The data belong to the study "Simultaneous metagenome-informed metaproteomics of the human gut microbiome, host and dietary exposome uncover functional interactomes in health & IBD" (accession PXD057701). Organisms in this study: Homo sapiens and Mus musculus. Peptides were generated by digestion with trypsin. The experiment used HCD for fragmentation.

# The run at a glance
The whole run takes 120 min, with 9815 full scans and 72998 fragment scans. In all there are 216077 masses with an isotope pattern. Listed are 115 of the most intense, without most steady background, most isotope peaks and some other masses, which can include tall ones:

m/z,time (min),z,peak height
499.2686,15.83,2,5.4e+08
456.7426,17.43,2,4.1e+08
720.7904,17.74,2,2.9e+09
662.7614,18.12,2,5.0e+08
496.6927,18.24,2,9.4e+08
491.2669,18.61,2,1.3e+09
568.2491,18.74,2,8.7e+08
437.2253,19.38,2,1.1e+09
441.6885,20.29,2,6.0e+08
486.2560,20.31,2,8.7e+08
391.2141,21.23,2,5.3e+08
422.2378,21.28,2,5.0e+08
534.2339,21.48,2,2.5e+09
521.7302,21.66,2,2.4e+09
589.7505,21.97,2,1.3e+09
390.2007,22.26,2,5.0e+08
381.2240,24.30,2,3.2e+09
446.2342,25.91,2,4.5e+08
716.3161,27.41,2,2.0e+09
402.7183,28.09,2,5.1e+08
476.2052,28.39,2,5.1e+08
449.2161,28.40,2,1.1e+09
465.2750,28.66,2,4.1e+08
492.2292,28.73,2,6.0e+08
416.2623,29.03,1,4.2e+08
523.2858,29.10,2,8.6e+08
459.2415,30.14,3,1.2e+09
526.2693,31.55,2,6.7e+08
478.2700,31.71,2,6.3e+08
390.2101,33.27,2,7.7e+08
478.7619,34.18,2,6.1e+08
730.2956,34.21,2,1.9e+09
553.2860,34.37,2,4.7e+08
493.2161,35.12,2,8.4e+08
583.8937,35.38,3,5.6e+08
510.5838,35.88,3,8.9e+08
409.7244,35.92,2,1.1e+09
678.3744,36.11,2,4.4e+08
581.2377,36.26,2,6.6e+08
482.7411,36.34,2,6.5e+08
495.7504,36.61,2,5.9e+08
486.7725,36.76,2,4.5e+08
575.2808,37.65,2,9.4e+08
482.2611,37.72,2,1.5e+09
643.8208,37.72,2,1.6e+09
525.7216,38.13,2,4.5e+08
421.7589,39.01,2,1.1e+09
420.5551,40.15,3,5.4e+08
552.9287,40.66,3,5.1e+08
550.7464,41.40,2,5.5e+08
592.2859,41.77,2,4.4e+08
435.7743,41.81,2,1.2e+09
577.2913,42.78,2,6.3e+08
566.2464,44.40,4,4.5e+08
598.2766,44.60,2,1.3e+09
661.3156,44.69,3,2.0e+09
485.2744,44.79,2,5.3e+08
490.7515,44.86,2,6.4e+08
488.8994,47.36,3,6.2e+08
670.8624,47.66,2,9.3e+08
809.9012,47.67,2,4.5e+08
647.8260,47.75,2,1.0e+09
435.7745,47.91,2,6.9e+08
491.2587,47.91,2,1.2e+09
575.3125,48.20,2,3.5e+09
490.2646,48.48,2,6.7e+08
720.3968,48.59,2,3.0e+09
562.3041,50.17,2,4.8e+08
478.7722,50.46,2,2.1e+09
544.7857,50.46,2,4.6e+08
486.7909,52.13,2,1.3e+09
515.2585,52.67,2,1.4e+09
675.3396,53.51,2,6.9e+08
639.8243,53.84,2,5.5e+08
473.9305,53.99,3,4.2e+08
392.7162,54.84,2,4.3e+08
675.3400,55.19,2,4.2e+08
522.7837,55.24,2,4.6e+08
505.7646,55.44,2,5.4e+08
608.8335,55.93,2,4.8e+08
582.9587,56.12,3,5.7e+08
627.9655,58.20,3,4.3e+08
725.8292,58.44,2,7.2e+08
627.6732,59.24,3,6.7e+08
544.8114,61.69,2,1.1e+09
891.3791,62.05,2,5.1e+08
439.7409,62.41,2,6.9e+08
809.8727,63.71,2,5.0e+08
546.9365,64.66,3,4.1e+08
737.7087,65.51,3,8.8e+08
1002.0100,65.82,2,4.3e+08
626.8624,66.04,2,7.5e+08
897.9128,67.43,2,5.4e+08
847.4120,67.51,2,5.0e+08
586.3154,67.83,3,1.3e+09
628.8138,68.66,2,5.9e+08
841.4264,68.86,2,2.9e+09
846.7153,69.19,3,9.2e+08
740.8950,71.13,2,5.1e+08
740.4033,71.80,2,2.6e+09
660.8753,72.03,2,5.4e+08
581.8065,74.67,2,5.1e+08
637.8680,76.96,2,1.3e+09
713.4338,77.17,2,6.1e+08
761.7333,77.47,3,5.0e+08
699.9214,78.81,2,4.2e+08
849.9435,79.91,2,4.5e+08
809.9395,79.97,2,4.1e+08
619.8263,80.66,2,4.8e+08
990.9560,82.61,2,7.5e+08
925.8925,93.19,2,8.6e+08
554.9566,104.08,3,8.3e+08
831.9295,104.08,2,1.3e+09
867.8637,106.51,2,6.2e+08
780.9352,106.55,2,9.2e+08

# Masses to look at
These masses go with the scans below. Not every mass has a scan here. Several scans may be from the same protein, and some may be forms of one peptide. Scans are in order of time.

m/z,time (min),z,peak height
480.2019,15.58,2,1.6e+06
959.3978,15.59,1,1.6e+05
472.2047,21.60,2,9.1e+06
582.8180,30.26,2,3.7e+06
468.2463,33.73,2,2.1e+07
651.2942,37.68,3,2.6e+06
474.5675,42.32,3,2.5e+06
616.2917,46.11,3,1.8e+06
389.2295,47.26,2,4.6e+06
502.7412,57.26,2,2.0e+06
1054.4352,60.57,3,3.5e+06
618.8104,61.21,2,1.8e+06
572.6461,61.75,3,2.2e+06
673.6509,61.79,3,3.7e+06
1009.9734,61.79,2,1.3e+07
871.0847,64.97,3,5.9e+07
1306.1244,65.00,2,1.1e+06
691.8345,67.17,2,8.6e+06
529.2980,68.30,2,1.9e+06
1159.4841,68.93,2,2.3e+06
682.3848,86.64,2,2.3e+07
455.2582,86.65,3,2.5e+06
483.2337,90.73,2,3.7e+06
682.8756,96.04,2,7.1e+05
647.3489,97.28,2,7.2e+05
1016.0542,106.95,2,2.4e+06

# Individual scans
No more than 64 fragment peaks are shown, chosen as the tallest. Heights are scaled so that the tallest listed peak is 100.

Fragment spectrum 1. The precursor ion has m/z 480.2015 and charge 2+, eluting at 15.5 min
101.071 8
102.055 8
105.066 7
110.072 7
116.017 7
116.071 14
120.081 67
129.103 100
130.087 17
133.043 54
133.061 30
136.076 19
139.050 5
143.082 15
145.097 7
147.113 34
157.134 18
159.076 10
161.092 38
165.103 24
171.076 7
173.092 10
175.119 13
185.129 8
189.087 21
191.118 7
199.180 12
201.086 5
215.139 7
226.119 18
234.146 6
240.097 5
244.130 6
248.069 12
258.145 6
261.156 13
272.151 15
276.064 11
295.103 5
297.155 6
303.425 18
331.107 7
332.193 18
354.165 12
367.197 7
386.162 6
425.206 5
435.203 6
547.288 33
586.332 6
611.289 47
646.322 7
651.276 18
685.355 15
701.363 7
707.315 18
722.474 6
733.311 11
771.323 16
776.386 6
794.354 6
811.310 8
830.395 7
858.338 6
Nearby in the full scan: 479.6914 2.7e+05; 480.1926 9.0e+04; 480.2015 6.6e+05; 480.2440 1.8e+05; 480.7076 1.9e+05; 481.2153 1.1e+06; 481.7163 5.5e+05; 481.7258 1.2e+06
Candidate peptides: {"TSC[+57.0215]PM[+15.9949]GYK": "99%"}
Annotated peaks:
ion	m/z
y1-H2O+	129.103
imm. C(cam)	133.043
y5+	611.289
a2+	161.092
y1+	147.113
y5-CH4SO+	547.288
b2+	189.087
imm. Y	136.076
y6-CH4SO+	707.315
y1-NH3+	130.087
y6+	771.323
y6-CH4SO++	354.165
y3+	367.197
b3-H2O+	331.107
b2-H2O+	171.076
y7-CH4SO+	794.354
y6++	386.162
y7+	858.338

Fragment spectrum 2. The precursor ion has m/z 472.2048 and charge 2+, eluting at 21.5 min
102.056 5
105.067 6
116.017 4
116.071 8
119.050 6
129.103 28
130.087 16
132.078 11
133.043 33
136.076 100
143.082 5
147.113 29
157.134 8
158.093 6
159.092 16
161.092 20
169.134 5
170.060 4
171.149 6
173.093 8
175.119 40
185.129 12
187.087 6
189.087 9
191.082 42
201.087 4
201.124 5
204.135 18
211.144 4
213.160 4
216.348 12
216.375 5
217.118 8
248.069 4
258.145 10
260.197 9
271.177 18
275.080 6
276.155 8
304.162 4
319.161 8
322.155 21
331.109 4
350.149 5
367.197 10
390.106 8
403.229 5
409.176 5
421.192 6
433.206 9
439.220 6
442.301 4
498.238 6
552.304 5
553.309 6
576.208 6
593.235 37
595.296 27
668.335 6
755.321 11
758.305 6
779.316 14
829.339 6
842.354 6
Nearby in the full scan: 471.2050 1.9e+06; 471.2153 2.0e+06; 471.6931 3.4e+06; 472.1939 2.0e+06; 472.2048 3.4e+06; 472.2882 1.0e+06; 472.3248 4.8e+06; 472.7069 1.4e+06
Relative to scan 1, this peptide measures about 15.99 Da lighter. The peaks in common include scan 1's b2+, y1+ and y3+. Moved by the same mass: that scan's y5+ to 595.296, y6+ to 755.321, y7+ to 842.354.
Candidate peptides: {"TSC[+57.0215]PMGYK": "99%"}
Annotated peaks:
ion	m/z
imm. Y	136.076
imm. C(cam)	133.043
y1+	147.113
y1-H2O+	129.103
y5+	595.296
a2+	161.092
y1-NH3+	130.087
y6+	755.321
y3+	367.197
b2+	189.087
y7+	842.354
y4+	498.238
b3-H2O+	331.109
Likely co-fragmented peptide: YWC[+57.0215]NDGK, charge 2, m/z 471.69; its peaks: y2+ 204.135, y3+ 319.161, b2+ 350.149, y4+ 433.206, y5+ 593.235, y6+ 779.316

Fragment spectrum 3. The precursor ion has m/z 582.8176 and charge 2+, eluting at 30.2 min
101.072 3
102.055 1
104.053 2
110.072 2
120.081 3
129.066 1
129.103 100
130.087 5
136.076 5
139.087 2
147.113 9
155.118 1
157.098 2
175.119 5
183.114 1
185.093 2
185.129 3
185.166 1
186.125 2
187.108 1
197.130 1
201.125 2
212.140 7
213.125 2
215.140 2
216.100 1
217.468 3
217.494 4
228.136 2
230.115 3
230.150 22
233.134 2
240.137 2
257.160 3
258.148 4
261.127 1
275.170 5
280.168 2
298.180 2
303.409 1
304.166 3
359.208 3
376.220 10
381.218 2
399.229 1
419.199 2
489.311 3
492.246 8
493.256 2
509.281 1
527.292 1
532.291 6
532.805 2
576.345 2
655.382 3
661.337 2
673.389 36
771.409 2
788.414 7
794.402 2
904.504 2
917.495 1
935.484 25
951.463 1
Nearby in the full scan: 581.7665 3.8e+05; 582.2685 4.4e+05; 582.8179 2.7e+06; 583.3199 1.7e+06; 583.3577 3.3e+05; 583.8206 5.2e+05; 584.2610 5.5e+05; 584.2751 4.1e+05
Candidate peptides: {"TKFDPSLTQK": "99%"}
Annotated peaks:
ion	m/z
y1-H2O+	129.103
y6+	673.389
y8+	935.484
b2+	230.150
y3+	376.220
y1+	147.113
b4+	492.246
b2-H2O+	212.140
y7+	788.414
y9++	532.291
y1-NH3+	130.087
y2+	275.170
y2-NH3+	258.148
b3-H2O+	359.208
imm. Q	101.072
y2-H2O+	257.160
imm. F	120.081
y6-H2O+	655.382
int(TQ)	230.115
int(LT)	215.140
b7-H2O+	771.409
int(PS-CO)	157.098
int(SL)	201.125
b2-NH3+	213.125
int(PS)	185.093
int(SL-H2O)	183.114
int(LT-H2O)	197.130

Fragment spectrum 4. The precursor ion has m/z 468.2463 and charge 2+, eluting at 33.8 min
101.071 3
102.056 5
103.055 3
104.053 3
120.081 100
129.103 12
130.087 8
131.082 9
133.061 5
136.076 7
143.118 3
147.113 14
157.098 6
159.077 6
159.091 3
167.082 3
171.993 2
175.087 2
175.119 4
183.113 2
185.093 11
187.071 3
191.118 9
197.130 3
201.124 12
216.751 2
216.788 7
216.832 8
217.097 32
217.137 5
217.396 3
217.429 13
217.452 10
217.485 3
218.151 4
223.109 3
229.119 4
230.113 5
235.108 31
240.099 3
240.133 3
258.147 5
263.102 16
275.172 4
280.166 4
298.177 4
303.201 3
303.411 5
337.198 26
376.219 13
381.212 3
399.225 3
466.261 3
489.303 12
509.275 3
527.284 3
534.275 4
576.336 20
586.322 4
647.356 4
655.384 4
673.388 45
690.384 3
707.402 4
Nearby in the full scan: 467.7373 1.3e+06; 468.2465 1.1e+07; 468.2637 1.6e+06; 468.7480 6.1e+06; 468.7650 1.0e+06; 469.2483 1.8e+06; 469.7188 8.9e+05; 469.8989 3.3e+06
Relative to scan 3, the neutral mass is about 229.14 Da lighter. The peaks in common include that scan's y1+, y2+, y3+ and y6+. Moved by the same mass: scan 3's b4+ to 263.102 (b2+ here).
Candidate peptides: {"FDPSLTQK": "99%"}
Annotated peaks:
ion	m/z
imm. F	120.081
y6+	673.388
a2+	235.108
y6++	337.198
y5+	576.336
b2+	263.102
y1+	147.113
y3+	376.219
y1-H2O+	129.103
y4+	489.303
int(SL)	201.124
int(PS)	185.093
y1-NH3+	130.087
int(PS-CO)	157.098
int(TQ)	230.113
y2-NH3+	258.147
int(PSL-H2O)	280.166
y6-H2O+	655.384
y2+	275.172
int(PSL)	298.177
int(PSLT)	399.225
imm. Q	101.071
int(PSLTQ)	527.284
int(PS-H2O)	167.082
int(SL-H2O)	183.113

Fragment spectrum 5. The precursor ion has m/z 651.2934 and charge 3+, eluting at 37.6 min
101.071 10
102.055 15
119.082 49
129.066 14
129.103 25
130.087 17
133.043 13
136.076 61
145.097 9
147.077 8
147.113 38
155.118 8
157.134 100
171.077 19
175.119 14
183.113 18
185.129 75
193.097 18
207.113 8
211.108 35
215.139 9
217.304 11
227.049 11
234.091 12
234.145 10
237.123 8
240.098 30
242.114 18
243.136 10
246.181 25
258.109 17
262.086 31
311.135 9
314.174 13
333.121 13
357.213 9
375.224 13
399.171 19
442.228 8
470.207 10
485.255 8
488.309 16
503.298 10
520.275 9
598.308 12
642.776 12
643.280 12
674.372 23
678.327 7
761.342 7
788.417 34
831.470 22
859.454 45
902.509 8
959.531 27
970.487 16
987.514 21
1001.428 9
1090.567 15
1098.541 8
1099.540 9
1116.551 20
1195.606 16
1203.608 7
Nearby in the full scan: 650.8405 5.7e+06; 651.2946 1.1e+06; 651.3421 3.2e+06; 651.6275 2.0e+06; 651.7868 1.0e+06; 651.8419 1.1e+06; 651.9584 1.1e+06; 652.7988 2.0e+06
Candidate peptides: {"TC[+57.0215]AYTC[+57.0215]PDINHVTANSK": "99%"}
Annotated peaks:
ion	m/z
imm. Y	136.076
y1+	147.113
b2+	262.086
y1-H2O+	129.103
y1-NH3+	130.087
y11+	1195.606
b3+	333.121
imm. C(cam)	133.043
y11++	598.308
a2+	234.091
y2+	234.145
y5+	520.275
y12++	678.327
Likely co-fragmented peptide: ALEQANGELEVK, charge 2, m/z 650.84; its peaks: b2+ 185.129, y2+ 246.181, y3+ 375.224, b4+ 442.228, y4+ 488.309, y6+ 674.372, y7+ 788.417, y8+ 859.454, y9+ 987.514, y10+ 1116.551

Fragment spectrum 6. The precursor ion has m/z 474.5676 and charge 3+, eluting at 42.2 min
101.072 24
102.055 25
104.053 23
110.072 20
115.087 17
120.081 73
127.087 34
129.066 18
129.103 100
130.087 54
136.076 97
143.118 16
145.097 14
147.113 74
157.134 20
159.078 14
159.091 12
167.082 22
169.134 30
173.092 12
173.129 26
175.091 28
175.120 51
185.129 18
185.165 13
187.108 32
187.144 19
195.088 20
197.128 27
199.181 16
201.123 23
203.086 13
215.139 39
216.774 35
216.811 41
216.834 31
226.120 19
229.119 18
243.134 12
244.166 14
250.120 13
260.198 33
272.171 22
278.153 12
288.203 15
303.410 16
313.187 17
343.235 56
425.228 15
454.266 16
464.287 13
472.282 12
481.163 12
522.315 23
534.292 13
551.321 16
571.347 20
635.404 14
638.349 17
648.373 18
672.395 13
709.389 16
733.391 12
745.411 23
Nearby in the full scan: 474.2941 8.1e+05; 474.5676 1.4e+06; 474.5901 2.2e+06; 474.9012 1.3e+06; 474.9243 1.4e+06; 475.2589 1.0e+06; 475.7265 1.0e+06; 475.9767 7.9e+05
Candidate peptides: {"GHC[+57.0215]GSLTASSGFLK": "99%"}
Annotated peaks:
ion	m/z
y1-H2O+	129.103
y1+	147.113
imm. F	120.081
y1-NH3+	130.087
y2+	260.198
b2+	195.088
imm. H	110.072
y6+	638.349
y7+	709.389
y5+	551.321
y4+	464.287
y11++	534.292
b5-H2O+	481.163

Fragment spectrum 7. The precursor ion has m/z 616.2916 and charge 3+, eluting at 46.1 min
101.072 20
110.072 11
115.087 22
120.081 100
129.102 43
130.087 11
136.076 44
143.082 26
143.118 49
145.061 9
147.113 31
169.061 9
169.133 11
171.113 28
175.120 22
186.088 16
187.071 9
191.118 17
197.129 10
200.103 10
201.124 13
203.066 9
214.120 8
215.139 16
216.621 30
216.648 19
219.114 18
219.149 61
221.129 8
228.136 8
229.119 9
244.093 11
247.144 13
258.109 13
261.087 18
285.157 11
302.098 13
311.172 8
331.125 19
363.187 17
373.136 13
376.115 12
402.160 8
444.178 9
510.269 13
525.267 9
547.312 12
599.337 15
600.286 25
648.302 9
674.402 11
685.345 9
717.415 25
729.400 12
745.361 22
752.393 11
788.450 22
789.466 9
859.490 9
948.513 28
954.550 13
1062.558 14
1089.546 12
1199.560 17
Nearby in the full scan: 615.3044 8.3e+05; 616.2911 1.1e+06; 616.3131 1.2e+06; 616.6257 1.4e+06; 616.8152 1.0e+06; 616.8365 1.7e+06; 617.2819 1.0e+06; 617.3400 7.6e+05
Candidate peptides: {"FVSDQAPSGMAALC[+57.0215]QHK": "90%"}
Annotated peaks:
ion	m/z
imm. F	120.081
a2+	219.149
y1-H2O+	129.102
y1+	147.113
y11++	600.286
imm. Q	101.072
int(SDQ)	331.125
y11+	1199.560
b2+	247.144
y1-NH3+	130.087
imm. H	110.072
y5+	685.345
b6+	648.302
int(SDQA)	402.160

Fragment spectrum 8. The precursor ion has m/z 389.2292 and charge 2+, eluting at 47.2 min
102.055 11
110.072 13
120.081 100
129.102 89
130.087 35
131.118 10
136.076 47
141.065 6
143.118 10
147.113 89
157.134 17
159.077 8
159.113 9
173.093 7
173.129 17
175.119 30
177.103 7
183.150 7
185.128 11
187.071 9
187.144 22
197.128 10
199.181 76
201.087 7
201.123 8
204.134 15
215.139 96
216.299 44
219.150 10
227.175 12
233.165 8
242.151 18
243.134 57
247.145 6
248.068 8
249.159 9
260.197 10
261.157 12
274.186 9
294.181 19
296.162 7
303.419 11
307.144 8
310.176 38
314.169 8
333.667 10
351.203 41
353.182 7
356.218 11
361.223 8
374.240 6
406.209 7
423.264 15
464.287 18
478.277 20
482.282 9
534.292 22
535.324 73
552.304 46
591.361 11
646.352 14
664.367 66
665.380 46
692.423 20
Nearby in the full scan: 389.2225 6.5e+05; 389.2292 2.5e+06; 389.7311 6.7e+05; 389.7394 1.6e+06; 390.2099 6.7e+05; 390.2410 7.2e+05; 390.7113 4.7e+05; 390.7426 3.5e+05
Candidate peptides: {"IEALGFK": "95%"}
Annotated peaks:
ion	m/z
imm. F	120.081
a2+	215.139
y1-H2O+	129.102
y1+	147.113
y5+	535.324
y6+	664.367
b2+	243.134
y3+	351.203
y1-NH3+	130.087
y2+	294.181
int(ALG)	242.151
y4+	464.287
int(AL-CO)	157.134
y6-H2O+	646.352
imm. E	102.055
int(AL)	185.128
b3+	314.169
int(EA)	201.087
int(EA-CO)	173.093
b3-H2O+	296.162

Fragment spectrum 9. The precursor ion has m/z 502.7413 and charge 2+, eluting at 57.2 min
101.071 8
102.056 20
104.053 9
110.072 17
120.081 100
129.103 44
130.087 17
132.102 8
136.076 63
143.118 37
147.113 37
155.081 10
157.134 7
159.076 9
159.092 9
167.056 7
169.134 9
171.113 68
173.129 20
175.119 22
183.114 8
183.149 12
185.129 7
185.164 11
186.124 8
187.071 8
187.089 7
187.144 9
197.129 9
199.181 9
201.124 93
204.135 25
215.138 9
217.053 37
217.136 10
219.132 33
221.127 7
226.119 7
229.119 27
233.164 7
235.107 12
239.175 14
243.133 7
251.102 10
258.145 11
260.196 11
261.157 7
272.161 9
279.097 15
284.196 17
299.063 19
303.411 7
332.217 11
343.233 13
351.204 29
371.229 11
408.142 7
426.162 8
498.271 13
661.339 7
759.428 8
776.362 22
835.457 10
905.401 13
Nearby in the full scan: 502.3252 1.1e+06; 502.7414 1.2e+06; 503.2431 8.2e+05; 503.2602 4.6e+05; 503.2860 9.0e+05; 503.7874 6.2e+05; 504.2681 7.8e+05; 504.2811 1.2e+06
Candidate peptides: {"VEDYFFGK": "99%"}
Annotated peaks:
ion	m/z
imm. F	120.081
a2+	201.124
imm. Y	136.076
y1-H2O+	129.103
y1+	147.113
y3+	351.204
b2+	229.119
y2+	204.135
y6+	776.362
imm. E	102.056
y1-NH3+	130.087
y7+	905.401
y4+	498.271
y2-H2O+	186.124
int(EDY)	408.142
y5+	661.339

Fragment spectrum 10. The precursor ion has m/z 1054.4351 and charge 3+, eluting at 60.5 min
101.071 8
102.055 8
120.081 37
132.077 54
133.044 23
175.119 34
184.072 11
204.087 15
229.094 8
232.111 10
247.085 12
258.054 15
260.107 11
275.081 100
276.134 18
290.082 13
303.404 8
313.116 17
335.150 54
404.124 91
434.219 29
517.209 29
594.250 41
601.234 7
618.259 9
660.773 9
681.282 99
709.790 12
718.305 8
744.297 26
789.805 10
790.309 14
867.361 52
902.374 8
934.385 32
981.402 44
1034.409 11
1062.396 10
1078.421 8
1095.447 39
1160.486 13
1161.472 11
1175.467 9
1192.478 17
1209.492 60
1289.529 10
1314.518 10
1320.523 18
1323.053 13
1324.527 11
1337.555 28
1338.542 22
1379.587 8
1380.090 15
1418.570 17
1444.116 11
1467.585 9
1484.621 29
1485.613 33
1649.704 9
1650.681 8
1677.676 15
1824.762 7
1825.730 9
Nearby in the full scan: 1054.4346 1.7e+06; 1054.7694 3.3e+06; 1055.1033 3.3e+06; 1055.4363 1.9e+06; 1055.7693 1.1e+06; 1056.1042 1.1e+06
Candidate peptides: {"NC[+57.0215]EITC[+57.0215]RPEEEC[+57.0215]VFQNNNWSC[+57.0215]VC[+57.0215]R": "99%"}
Annotated peaks:
ion	m/z
b2+	275.081
y5+	681.282
b3+	404.124
y9+	1209.492
y2+	335.150
y6+	867.361
y7+	981.402
y4+	594.250
y8+	1095.447
imm. F	120.081
y1+	175.119
y11+ isotope	1485.613
b7+	934.385
y11+	1484.621
y3+	434.219
b4+	517.209
y10+	1337.555
imm. C(cam)	133.044
y10-NH3+	1320.523
int(FQ)	276.134
b11+	1418.570
b13+	1677.676
b2-NH3+	258.054
y21++ isotope	1380.090
b12++ isotope	790.309
y20++	1323.053
b9+	1160.486
int(C[+57.0215]E)	290.082
a2+	247.085
b11++	709.790
y22++	1444.116
int(C[+57.0215]V)	260.107
b10+	1289.529
b12++	789.805
int(C[+57.0215]V-CO)	232.111
b5+	618.259
y11-NH3+	1467.585
imm. Q	101.071
int(NN)	229.094
imm. E	102.055
y21++	1379.587
y8-NH3+	1078.421
b5-NH3+	601.234

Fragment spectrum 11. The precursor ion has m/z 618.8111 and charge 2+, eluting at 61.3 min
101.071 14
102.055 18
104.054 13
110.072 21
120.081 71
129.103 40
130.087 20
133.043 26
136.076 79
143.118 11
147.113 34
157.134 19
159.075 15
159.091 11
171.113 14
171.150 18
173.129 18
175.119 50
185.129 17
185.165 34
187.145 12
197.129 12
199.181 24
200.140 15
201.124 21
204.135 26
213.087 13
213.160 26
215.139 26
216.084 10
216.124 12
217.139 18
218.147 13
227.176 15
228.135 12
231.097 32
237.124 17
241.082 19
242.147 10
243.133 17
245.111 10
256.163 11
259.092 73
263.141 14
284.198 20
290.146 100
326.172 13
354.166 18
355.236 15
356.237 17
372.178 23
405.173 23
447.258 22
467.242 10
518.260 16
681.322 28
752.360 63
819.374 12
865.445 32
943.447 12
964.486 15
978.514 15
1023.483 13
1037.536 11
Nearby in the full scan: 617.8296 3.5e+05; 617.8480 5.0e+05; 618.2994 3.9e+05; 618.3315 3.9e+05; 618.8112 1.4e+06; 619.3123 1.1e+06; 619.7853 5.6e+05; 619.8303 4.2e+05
Candidate peptides: {"EEIIAYLN[+0.9840]DR": "99%"}
Annotated peaks:
ion	m/z
y2+	290.146
imm. Y	136.076
b2+	259.092
y6+	752.360
y1+	175.119
a2+	231.097
y7+	865.445
y5+	681.322
int(EI-CO)	215.139
int(II-CO)	199.181
y3+	405.173
b3+	372.178
b2-H2O+	241.082
int(IA-CO)	157.134
a1+	102.055
b3-H2O+	354.166
int(EI)	243.133
int(IA)	185.129
y4+	518.260
int(II)	227.176

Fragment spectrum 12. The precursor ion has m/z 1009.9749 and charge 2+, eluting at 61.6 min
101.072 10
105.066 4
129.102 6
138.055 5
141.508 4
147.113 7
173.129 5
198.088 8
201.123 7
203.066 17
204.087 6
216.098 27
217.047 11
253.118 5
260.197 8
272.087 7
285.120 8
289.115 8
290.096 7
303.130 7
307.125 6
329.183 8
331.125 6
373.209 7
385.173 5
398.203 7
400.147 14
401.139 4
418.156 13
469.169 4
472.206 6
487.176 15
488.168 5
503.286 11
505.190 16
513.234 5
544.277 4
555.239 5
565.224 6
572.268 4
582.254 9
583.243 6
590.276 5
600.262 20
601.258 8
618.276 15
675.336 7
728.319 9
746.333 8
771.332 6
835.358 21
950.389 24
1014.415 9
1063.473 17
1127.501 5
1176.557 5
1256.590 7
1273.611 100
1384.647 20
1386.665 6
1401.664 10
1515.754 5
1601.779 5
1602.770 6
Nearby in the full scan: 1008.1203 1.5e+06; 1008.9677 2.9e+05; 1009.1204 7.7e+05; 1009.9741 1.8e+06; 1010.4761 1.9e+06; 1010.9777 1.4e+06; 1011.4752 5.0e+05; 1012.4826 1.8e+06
Candidate peptides: {"SDSQSLQPLLDC[+57.0215]GDNEIK": "99%"}
Annotated peaks:
ion	m/z
y11+	1273.611
int(SQ)	216.098
y8+	950.389
y7+	835.358
y12-NH3+	1384.647
b6-H2O+	600.262
b2+	203.066
y9+	1063.473
b5+	505.190
b6+	618.276
b5-H2O+	487.176
b4-H2O+	400.147
b4+	418.156
y4+	503.286
imm. Q	101.072
y12+	1401.664
b7-H2O+	728.319
int(QSL)	329.183
b7+	746.333
int(SQ-H2O)	198.088
int(SQS-H2O)	285.120
y2+	260.197
int(SQS)	303.130
y6+	675.336
b3+	290.096
b3-H2O+	272.087
y1+	147.113
y11-NH3+	1256.590
int(SL)	201.123
int(DSQ)	331.125
y14+ isotope	1602.770
y1-H2O+	129.102
int(DNEI)	472.206
b5-NH3+	488.168
a6+	590.276
y14+	1601.779
y10+	1176.557
int(SL-CO)	173.129

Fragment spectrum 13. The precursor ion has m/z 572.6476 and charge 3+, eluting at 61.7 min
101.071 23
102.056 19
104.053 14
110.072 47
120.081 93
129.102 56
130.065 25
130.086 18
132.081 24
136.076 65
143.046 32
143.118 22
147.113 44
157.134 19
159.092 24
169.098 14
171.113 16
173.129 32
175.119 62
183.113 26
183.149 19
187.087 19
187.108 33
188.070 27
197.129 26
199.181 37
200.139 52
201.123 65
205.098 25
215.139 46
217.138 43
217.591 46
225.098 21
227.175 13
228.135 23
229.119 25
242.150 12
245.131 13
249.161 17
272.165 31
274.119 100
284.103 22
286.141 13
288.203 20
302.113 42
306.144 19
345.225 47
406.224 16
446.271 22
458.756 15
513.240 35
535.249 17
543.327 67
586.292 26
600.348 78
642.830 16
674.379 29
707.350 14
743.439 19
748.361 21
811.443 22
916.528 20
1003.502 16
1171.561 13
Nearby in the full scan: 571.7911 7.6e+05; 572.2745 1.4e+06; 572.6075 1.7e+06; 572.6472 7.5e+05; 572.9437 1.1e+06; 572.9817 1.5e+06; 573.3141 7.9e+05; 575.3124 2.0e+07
Candidate peptides: {"LLSHFYQNLGPGTIR": "99%"}
Annotated peaks:
ion	m/z
imm. F	120.081
y6+	600.348
y5+	543.327
imm. Y	136.076
y1+	175.119
imm. H	110.072
a2+	199.181
y5++	272.165
imm. Q	101.071
y4+	446.271
y2+	288.203
b8+	1003.502
b2+	227.175

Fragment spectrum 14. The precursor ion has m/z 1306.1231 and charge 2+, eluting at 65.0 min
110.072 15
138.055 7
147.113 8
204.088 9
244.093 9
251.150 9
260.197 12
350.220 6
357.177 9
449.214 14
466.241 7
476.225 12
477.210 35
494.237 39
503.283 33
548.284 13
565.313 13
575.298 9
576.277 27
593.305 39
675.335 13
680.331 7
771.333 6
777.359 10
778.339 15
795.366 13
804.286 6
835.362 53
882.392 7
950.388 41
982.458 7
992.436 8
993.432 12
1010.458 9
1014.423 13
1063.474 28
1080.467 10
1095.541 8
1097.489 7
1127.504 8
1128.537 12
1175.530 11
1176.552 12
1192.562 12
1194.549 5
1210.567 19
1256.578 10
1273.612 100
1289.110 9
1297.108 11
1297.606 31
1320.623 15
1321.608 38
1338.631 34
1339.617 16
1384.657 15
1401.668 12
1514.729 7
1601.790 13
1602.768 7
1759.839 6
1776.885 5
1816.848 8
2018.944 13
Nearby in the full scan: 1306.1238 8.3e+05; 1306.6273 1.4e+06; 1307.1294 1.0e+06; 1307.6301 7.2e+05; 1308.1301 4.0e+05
Against scan 12, this peptide measures about 592.30 Da heavier. Recurring here: that scan's y6+, y7+, y8+, y9+, y10+, y11+, y12+ and y14+. Moved by the same mass: scan 12's b2+ to 795.366 (b7+ here), b3+ to 882.392 (b8+ here), b4+ to 1010.458 (b9+ here), b5+ to 1097.489 (b10+ here), b6+ to 1210.567 (b11+ here).
Candidate peptides: {"QDLHVSDSQSLQPLLDC[+57.0215]GDNEIK": "99%"}
Annotated peaks:
ion	m/z
y11+	1273.612
y7+	835.362
y8+	950.388
b4+	494.237
b5+	593.305
b12-NH3+	1321.608
b4-NH3+	477.210
b12+	1338.631
y4+	503.283
parent-NH3++	1297.606
y9+	1063.474
b5-NH3+	576.277
b11+	1210.567
y12-NH3+	1384.657
b7-NH3+	778.339
imm. H	110.072
b12-H2O+	1320.623
b7+	795.366
a5+	565.313
y6+	675.335
y14+	1601.790
y18+	2018.944
y12+	1401.668
b4-H2O+	476.225
b11-H2O+	1192.562
y2+	260.197
y10+	1176.552
b9-NH3+	993.432
parent-H2O++	1297.108
b10-NH3+	1080.467
y11-NH3+	1256.578
b7-H2O+	777.359
b9+	1010.458
b5-H2O+	575.298
int(LH)	251.150
b2+	244.093
b3+	357.177
y1+	147.113
b9-H2O+	992.436
a4+	466.241
b8+	882.392
a9+	982.458
b6+	680.331
b10+	1097.489
int(LHV)	350.220
b16-NH3+	1759.839
b16+	1776.885

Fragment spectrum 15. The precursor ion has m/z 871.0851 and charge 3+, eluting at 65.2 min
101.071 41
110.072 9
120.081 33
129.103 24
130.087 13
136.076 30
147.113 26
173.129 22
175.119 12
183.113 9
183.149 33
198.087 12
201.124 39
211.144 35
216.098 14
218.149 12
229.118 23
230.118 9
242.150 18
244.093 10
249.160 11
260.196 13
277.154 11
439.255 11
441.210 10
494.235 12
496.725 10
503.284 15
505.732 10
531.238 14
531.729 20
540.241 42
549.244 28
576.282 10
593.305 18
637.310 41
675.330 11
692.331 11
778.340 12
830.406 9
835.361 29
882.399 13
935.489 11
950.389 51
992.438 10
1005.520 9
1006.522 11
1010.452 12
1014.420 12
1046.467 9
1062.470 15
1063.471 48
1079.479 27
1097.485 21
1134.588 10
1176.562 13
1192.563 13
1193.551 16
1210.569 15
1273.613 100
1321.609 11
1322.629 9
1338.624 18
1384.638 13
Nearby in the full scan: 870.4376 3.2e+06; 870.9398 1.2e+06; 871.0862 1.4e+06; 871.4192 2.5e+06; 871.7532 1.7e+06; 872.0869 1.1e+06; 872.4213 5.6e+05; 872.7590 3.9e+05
Same neutral mass as scan 14, in a different charge state and at about the same time. Recurring here: that scan's y2+, y4+, y6+, y7+, y8+, y9+, y10+ and y11+.
Candidate peptides: {"QDLHVSDSQSLQPLLDC[+57.0215]GDNEIK": "99%"}
Annotated peaks:
ion	m/z
y11+	1273.613
y8+	950.389
y9+	1063.471
b10-H2O++	540.241
a1+	101.071
y11++	637.310
int(SL)	201.124
int(PL)	211.144
int(PL-CO)	183.149
y7+	835.361
b10++	549.244
b10-H2O+	1079.479
y1+	147.113
y1-H2O+	129.103
int(DL)	229.118
int(SL-CO)	173.129
b10+	1097.485
int(LQ)	242.150
b12+	1338.624
b5+	593.305
b11-NH3+	1193.551
b11+	1210.569
y4+	503.284
a2+	216.098
y10+	1176.562
y1-NH3+	130.087
b11-H2O+	1192.563
y2+	260.196
b8+	882.399
y12-NH3+	1384.638
b4+	494.235
b7-NH3+	778.340
b9+	1010.452
b12-NH3+	1321.609
int(PLLD)	439.255
y12-H2O++	692.331
y6+	675.330
b2+	244.093
b5-NH3+	576.282
b9-H2O++	496.725
b9++	505.732
b9-H2O+	992.438
imm. H	110.072
int(SL-H2O)	183.113

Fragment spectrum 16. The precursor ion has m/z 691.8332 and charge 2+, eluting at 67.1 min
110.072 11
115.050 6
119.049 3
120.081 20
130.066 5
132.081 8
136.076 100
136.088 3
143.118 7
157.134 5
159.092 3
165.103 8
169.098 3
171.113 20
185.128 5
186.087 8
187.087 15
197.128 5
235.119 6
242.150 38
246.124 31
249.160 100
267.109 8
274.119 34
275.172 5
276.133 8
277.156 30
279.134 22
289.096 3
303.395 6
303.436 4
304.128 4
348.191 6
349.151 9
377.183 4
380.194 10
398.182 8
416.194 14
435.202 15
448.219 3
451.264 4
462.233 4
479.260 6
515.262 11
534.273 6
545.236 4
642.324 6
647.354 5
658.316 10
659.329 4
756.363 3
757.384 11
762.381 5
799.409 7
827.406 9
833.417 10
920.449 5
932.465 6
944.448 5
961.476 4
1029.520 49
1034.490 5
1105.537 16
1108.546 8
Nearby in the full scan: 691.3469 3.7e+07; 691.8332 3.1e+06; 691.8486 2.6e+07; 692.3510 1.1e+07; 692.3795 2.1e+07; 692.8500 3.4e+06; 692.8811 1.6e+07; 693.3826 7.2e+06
Candidate peptides: {"SWFQADLVC[+57.0215]QK selected as M+1": "99%"}
Annotated peaks:
ion	m/z
b2+	274.119
a2+	246.124
imm. F	120.081
y3+	435.202
y7+	833.417
y9+	1108.546
y4+	534.273
y6+	762.381
y8-NH3+	944.448
y5+	647.354
y2+	275.172
y8+	961.476
imm. W	159.092

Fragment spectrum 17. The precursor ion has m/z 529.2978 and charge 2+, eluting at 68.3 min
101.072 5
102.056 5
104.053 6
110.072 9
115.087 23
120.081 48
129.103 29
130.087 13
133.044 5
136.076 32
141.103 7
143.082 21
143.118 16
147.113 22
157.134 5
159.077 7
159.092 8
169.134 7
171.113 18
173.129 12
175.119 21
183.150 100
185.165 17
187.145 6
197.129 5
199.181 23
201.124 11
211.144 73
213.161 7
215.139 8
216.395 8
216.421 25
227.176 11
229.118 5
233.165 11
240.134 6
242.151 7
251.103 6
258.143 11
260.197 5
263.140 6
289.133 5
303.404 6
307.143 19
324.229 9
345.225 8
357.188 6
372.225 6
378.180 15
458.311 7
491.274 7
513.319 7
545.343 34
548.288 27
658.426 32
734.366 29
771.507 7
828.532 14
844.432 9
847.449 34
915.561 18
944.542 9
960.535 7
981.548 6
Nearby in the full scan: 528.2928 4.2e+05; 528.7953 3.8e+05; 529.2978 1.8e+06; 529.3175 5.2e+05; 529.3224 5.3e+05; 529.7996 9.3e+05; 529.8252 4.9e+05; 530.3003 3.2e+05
Candidate peptides: {"PIIWGLAC[+57.0215]K": "99%"}
Annotated peaks:
ion	m/z
a2+	183.150
b2+	211.144
y7+	847.449
y1-H2O+	129.103
y6+	734.366
y5+	548.288
y1+	147.113
y2+	307.143
y3+	378.180
y1-NH3+	130.087
b3+	324.229
imm. W	159.092
y8+	960.535
int(GLA)	242.151
imm. C(cam)	133.044
y2-H2O+	289.133

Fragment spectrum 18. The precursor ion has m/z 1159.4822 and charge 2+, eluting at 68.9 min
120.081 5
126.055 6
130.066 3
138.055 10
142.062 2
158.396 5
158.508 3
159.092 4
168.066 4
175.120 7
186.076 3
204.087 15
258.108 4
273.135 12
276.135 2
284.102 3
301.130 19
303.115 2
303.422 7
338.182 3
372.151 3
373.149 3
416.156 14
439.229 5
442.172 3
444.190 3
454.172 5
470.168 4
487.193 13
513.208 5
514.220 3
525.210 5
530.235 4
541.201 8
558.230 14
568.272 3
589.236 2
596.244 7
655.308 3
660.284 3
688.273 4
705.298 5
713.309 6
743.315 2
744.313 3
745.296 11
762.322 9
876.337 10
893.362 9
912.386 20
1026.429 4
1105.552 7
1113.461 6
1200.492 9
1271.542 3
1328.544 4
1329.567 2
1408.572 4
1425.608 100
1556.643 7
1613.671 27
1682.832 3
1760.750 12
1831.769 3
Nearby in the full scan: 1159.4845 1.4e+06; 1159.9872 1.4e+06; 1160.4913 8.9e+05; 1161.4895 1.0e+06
Candidate peptides: {"NWDAAFGMPGASSNPC[+57.0215]SETYR": "99%"}
Annotated peaks:
ion	m/z
y13+	1425.608
y15+	1613.671
y7+	912.386
b2+	301.130
b3+	416.156
b5+	558.230
b4+	487.193
y16+	1760.750
a2+	273.135
b7-NH3+	745.296
b8-NH3+	876.337
y10+	1200.492
b8+	893.362
b7+	762.322
b5-NH3+	541.201
y1+	175.120
y14+	1556.643
y13++	713.309
y9+	1113.461
b6+	705.298
y3+	439.229
imm. F	120.081
imm. W	159.092
b6-NH3+	688.273
y13-NH3+	1408.572
b4-NH3+	470.168
y12+	1328.544
a5+	530.235
int(DAA)	258.108
y8+	1026.429
y17+	1831.769
y11+	1271.542
y5+	655.308
b2-NH3+	284.102
b7-H2O+	744.313
y4+	568.272
y2+	338.182
int(WDAA)	444.190
int(WDA)	373.149
int(AFG)	276.135

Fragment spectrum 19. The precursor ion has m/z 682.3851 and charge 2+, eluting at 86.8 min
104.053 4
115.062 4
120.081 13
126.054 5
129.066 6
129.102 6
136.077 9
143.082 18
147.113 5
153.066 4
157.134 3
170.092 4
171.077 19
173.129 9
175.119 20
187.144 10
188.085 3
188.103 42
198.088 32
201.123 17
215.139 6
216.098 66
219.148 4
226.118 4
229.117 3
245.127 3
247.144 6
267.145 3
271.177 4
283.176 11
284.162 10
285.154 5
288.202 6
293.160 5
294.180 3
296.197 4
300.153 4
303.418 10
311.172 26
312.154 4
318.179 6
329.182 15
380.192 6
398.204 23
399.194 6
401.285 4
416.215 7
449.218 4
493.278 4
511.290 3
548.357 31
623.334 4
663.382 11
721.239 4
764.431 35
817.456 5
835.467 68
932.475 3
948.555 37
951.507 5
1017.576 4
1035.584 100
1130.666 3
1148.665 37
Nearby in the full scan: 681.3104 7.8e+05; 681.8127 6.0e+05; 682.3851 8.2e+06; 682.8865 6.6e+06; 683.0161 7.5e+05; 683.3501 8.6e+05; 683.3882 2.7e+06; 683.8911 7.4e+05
Candidate peptides: {"NTLSLATDFIIR": "99%"}
Annotated peaks:
ion	m/z
y9+	1035.584
y7+	835.467
b2+	216.098
a2+	188.103
y8+	948.555
y10+	1148.665
y6+	764.431
b2-H2O+	198.088
y4+	548.357
b3-H2O+	311.172
b4-H2O+	398.204
y1+	175.119
int(LS)	201.123
b3+	329.182
imm. F	120.081
y5+	663.382
int(TL-CO)	187.144
int(LS-CO)	173.129
b4+	416.215
y2+	288.202
int(TL)	215.139
y7-H2O+	817.456
b3-NH3+	312.154
y3+	401.285
y9-H2O+	1017.576
y2-NH3+	271.177
y10-H2O+	1130.666
b5-H2O+	511.290

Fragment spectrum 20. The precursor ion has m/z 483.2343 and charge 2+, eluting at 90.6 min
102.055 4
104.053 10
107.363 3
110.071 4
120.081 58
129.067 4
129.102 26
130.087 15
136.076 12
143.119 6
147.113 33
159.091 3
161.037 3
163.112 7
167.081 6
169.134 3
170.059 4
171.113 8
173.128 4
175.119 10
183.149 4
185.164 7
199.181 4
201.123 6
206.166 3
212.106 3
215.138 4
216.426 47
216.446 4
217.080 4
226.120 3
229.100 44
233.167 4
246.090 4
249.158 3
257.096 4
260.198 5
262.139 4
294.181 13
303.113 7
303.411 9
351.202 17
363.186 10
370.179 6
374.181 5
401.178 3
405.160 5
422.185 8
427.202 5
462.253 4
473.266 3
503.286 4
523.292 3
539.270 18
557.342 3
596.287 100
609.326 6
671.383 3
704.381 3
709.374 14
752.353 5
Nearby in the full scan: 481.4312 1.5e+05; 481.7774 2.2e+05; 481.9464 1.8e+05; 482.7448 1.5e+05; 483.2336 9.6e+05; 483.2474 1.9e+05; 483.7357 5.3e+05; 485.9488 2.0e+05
Candidate peptides: {"C[+39.9949]LLGGMGFK": "75%"}
Annotated peaks:
ion	m/z
y6+	596.287
imm. F	120.081
a2+	229.100
y1+	147.113
y1-H2O+	129.102
y5+	539.270
y3+	351.202
y1-NH3+	130.087
y7+	709.374
y2+	294.181
imm. M	104.053
int(LG)	171.113
int(GGMG)	303.113
int(LG-CO)	143.119
b3+	370.179
b4+	427.202
int(GGM)	246.090
b2+	257.096

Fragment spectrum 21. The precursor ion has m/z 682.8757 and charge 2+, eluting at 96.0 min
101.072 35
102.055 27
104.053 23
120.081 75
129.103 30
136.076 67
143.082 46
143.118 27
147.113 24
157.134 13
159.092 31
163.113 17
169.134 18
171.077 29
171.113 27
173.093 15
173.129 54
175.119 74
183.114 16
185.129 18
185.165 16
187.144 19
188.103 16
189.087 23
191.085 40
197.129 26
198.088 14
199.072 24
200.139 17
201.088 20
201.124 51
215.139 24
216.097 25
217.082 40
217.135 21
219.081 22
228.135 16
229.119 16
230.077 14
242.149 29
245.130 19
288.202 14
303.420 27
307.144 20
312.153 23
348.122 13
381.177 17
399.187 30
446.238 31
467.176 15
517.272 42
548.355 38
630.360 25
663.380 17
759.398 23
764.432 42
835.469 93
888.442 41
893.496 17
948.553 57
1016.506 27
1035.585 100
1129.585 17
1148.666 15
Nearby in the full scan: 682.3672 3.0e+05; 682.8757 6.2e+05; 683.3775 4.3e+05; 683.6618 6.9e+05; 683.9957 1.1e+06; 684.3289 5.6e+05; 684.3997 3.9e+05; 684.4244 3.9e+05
Against scan 19, the neutral mass is about 0.98 Da heavier. Shared peaks include that scan's y2+, y4+, y5+, y6+, y7+, y8+, y9+ and y10+. Shifted by that mass: scan 19's b2+ to 217.082.
Candidate peptides: {"N[+0.9840]TLSLATDFIIR": "95%"}
Annotated peaks:
ion	m/z
y9+	1035.585
y7+	835.469
imm. F	120.081
y1+	175.119
y8+	948.553
y6+	764.432
b2+	217.082
y4+	548.355
b4-H2O+	399.187
b2-H2O+	199.072
b3-H2O+	312.153
a2+	189.087
y5+	663.380
y10+	1148.666
y2+	288.202

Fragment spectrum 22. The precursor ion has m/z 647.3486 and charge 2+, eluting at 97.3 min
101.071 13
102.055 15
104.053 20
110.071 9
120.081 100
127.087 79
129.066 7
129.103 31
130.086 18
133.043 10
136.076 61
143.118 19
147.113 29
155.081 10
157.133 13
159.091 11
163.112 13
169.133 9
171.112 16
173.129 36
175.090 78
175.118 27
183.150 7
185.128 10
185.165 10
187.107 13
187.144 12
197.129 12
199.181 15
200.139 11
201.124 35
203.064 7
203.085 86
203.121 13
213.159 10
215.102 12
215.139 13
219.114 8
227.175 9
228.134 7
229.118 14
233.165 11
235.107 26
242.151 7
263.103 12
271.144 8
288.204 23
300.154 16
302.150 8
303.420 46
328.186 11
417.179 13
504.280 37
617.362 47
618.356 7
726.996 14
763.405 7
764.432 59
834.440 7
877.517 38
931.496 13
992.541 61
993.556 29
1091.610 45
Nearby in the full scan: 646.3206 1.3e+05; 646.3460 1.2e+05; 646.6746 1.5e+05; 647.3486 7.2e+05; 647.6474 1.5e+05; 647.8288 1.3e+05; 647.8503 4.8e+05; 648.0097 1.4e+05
Candidate peptides: {"AMVDLFLSELR": "99%"}
Annotated peaks:
ion	m/z
imm. F	120.081
b2+	203.085
a2+	175.090
y8+	992.541
y6+	764.432
y5+	617.362
y9+	1091.610
y7+	877.517
y4+	504.280
int(LS-CO)	173.129
int(LS)	201.124
y1+	175.118
y2+	288.204
imm. M	104.053
imm. E	102.055
int(DL)	229.118
b4+	417.179
int(VD-CO)	187.107
int(VD)	215.102
int(VDL)	328.186
b3+	302.150

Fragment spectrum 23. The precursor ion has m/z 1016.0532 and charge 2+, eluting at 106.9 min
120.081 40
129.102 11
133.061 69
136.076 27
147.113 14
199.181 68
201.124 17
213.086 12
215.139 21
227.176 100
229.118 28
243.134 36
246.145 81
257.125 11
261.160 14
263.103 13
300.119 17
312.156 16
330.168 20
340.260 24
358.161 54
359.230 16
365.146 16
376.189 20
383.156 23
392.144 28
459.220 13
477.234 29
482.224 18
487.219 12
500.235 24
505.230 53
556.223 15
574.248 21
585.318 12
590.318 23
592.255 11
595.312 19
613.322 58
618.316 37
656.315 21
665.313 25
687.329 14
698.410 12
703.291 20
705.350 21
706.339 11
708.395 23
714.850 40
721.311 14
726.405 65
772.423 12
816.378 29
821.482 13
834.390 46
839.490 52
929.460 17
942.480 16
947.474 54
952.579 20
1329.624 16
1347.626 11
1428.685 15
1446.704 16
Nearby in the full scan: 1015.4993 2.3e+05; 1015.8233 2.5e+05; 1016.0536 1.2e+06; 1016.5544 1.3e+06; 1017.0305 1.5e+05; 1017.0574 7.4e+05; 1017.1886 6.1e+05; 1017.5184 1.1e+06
Candidate peptides: {"IEDFLSELPDSTVLLLLN": "99%"}
Annotated peaks:
ion	m/z
int(LL)	227.176
y2+	246.145
y1+	133.061
int(LL-CO)	199.181
int(PDSTVL)	613.322
b8+	947.474
b3+	358.161
b4+	505.230
b7+	834.390
imm. F	120.081
b5+	618.316
b2+	243.134
b7-H2O+	816.378
a4+	477.234
y2-NH3+	229.118
int(EDF)	392.144
int(PDSTV)	500.235
int(LLL)	340.260
a5+	590.318
a2+	215.139
b6+	705.350
a3+	330.168
int(DFL)	376.189
int(PDS)	300.119
int(LS)	201.124
b8-H2O+	929.460
b12-H2O+	1329.624
y3+	359.230
b13+	1446.704
b13-H2O+	1428.685
int(FL)	261.160
int(DF)	263.103
b4-H2O+	487.219
int(PD)	213.086
b12+	1347.626

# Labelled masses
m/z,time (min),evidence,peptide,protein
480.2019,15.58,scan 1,TSC[+57.0215]PM[+15.9949]GYK,Reg3a
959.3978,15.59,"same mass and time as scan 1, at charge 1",TSC[+57.0215]PM[+15.9949]GYK,Reg3a
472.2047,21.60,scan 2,TSC[+57.0215]PMGYK,Reg3a
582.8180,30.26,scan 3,TKFDPSLTQK,Serpinf2
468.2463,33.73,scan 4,FDPSLTQK,Serpinf2
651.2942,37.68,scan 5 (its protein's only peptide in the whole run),TC[+57.0215]AYTC[+57.0215]PDINHVTANSK,Ly6m (rests on one peptide)
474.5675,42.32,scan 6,GHC[+57.0215]GSLTASSGFLK,Reg3a
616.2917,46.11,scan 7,FVSDQAPSGMAALC[+57.0215]QHK,Myo15b
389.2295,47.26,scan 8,IEALGFK,Hao2
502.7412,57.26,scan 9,VEDYFFGK,Erap1
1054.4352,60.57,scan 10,NC[+57.0215]EITC[+57.0215]RPEEEC[+57.0215]VFQNNNWSC[+57.0215]VC[+57.0215]R,Gp2
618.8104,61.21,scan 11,EEIIAYLN[+0.9840]DR,Gp2
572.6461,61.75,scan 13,LLSHFYQNLGPGTIR,Serpinf2
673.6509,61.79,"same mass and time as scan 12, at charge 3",SDSQSLQPLLDC[+57.0215]GDNEIK,Gp2
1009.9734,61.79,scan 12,SDSQSLQPLLDC[+57.0215]GDNEIK,Gp2
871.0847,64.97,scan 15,QDLHVSDSQSLQPLLDC[+57.0215]GDNEIK,Gp2
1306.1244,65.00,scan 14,QDLHVSDSQSLQPLLDC[+57.0215]GDNEIK,Gp2
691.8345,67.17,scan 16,SWFQADLVC[+57.0215]QK selected as M+1,Reg3a
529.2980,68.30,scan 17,PIIWGLAC[+57.0215]K,Hao2
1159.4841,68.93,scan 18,NWDAAFGMPGASSNPC[+57.0215]SETYR,Cpa1
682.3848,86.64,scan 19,NTLSLATDFIIR,Gp2
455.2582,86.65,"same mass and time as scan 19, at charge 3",NTLSLATDFIIR,Gp2
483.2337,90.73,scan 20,C[+39.9949]LLGGMGFK (uncertain),"Gp2, if the peptide is right"
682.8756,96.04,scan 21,N[+0.9840]TLSLATDFIIR,Gp2
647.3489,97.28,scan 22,AMVDLFLSELR,Myo15b
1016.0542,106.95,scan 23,IEDFLSELPDSTVLLLLN,Serpinf2

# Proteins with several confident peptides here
- Scans 1, 2, 6 and 16: 3 peptides of Regenerating islet-derived protein 3-alpha (Reg3a, O09037, Mus musculus). These scans cover residues 38-45, 60-70 and 144-157 of its 175 residues.
- Scans 3, 4, 13 and 23: 4 peptides of Alpha-2-antiplasmin (Serpinf2, Q61247, Mus musculus). These scans cover residues 147-161, 216-233 and 243-252 of its 491 residues.
- Scans 7 and 22: 2 peptides of Myosin XVB (Myo15b, I7HPW8, Mus musculus). These scans cover residues 1598-1614 and 2418-2428 of its 3033 residues.
- Scans 8 and 17: 2 peptides of 2-Hydroxyacid oxidase 2 (Hao2, Q9NYQ2, Mus musculus). These scans cover residues 145-151 and 304-312 of its 353 residues.
- Scans 10, 11, 12, 14, 15, 19 and 21: 5 peptides of Pancreatic secretory granule membrane major glycoprotein GP2 (Gp2, Q9D733, Mus musculus). These scans cover residues 183-229, 244-253 and 293-304 of its 531 residues. Scan 20 may belong here too.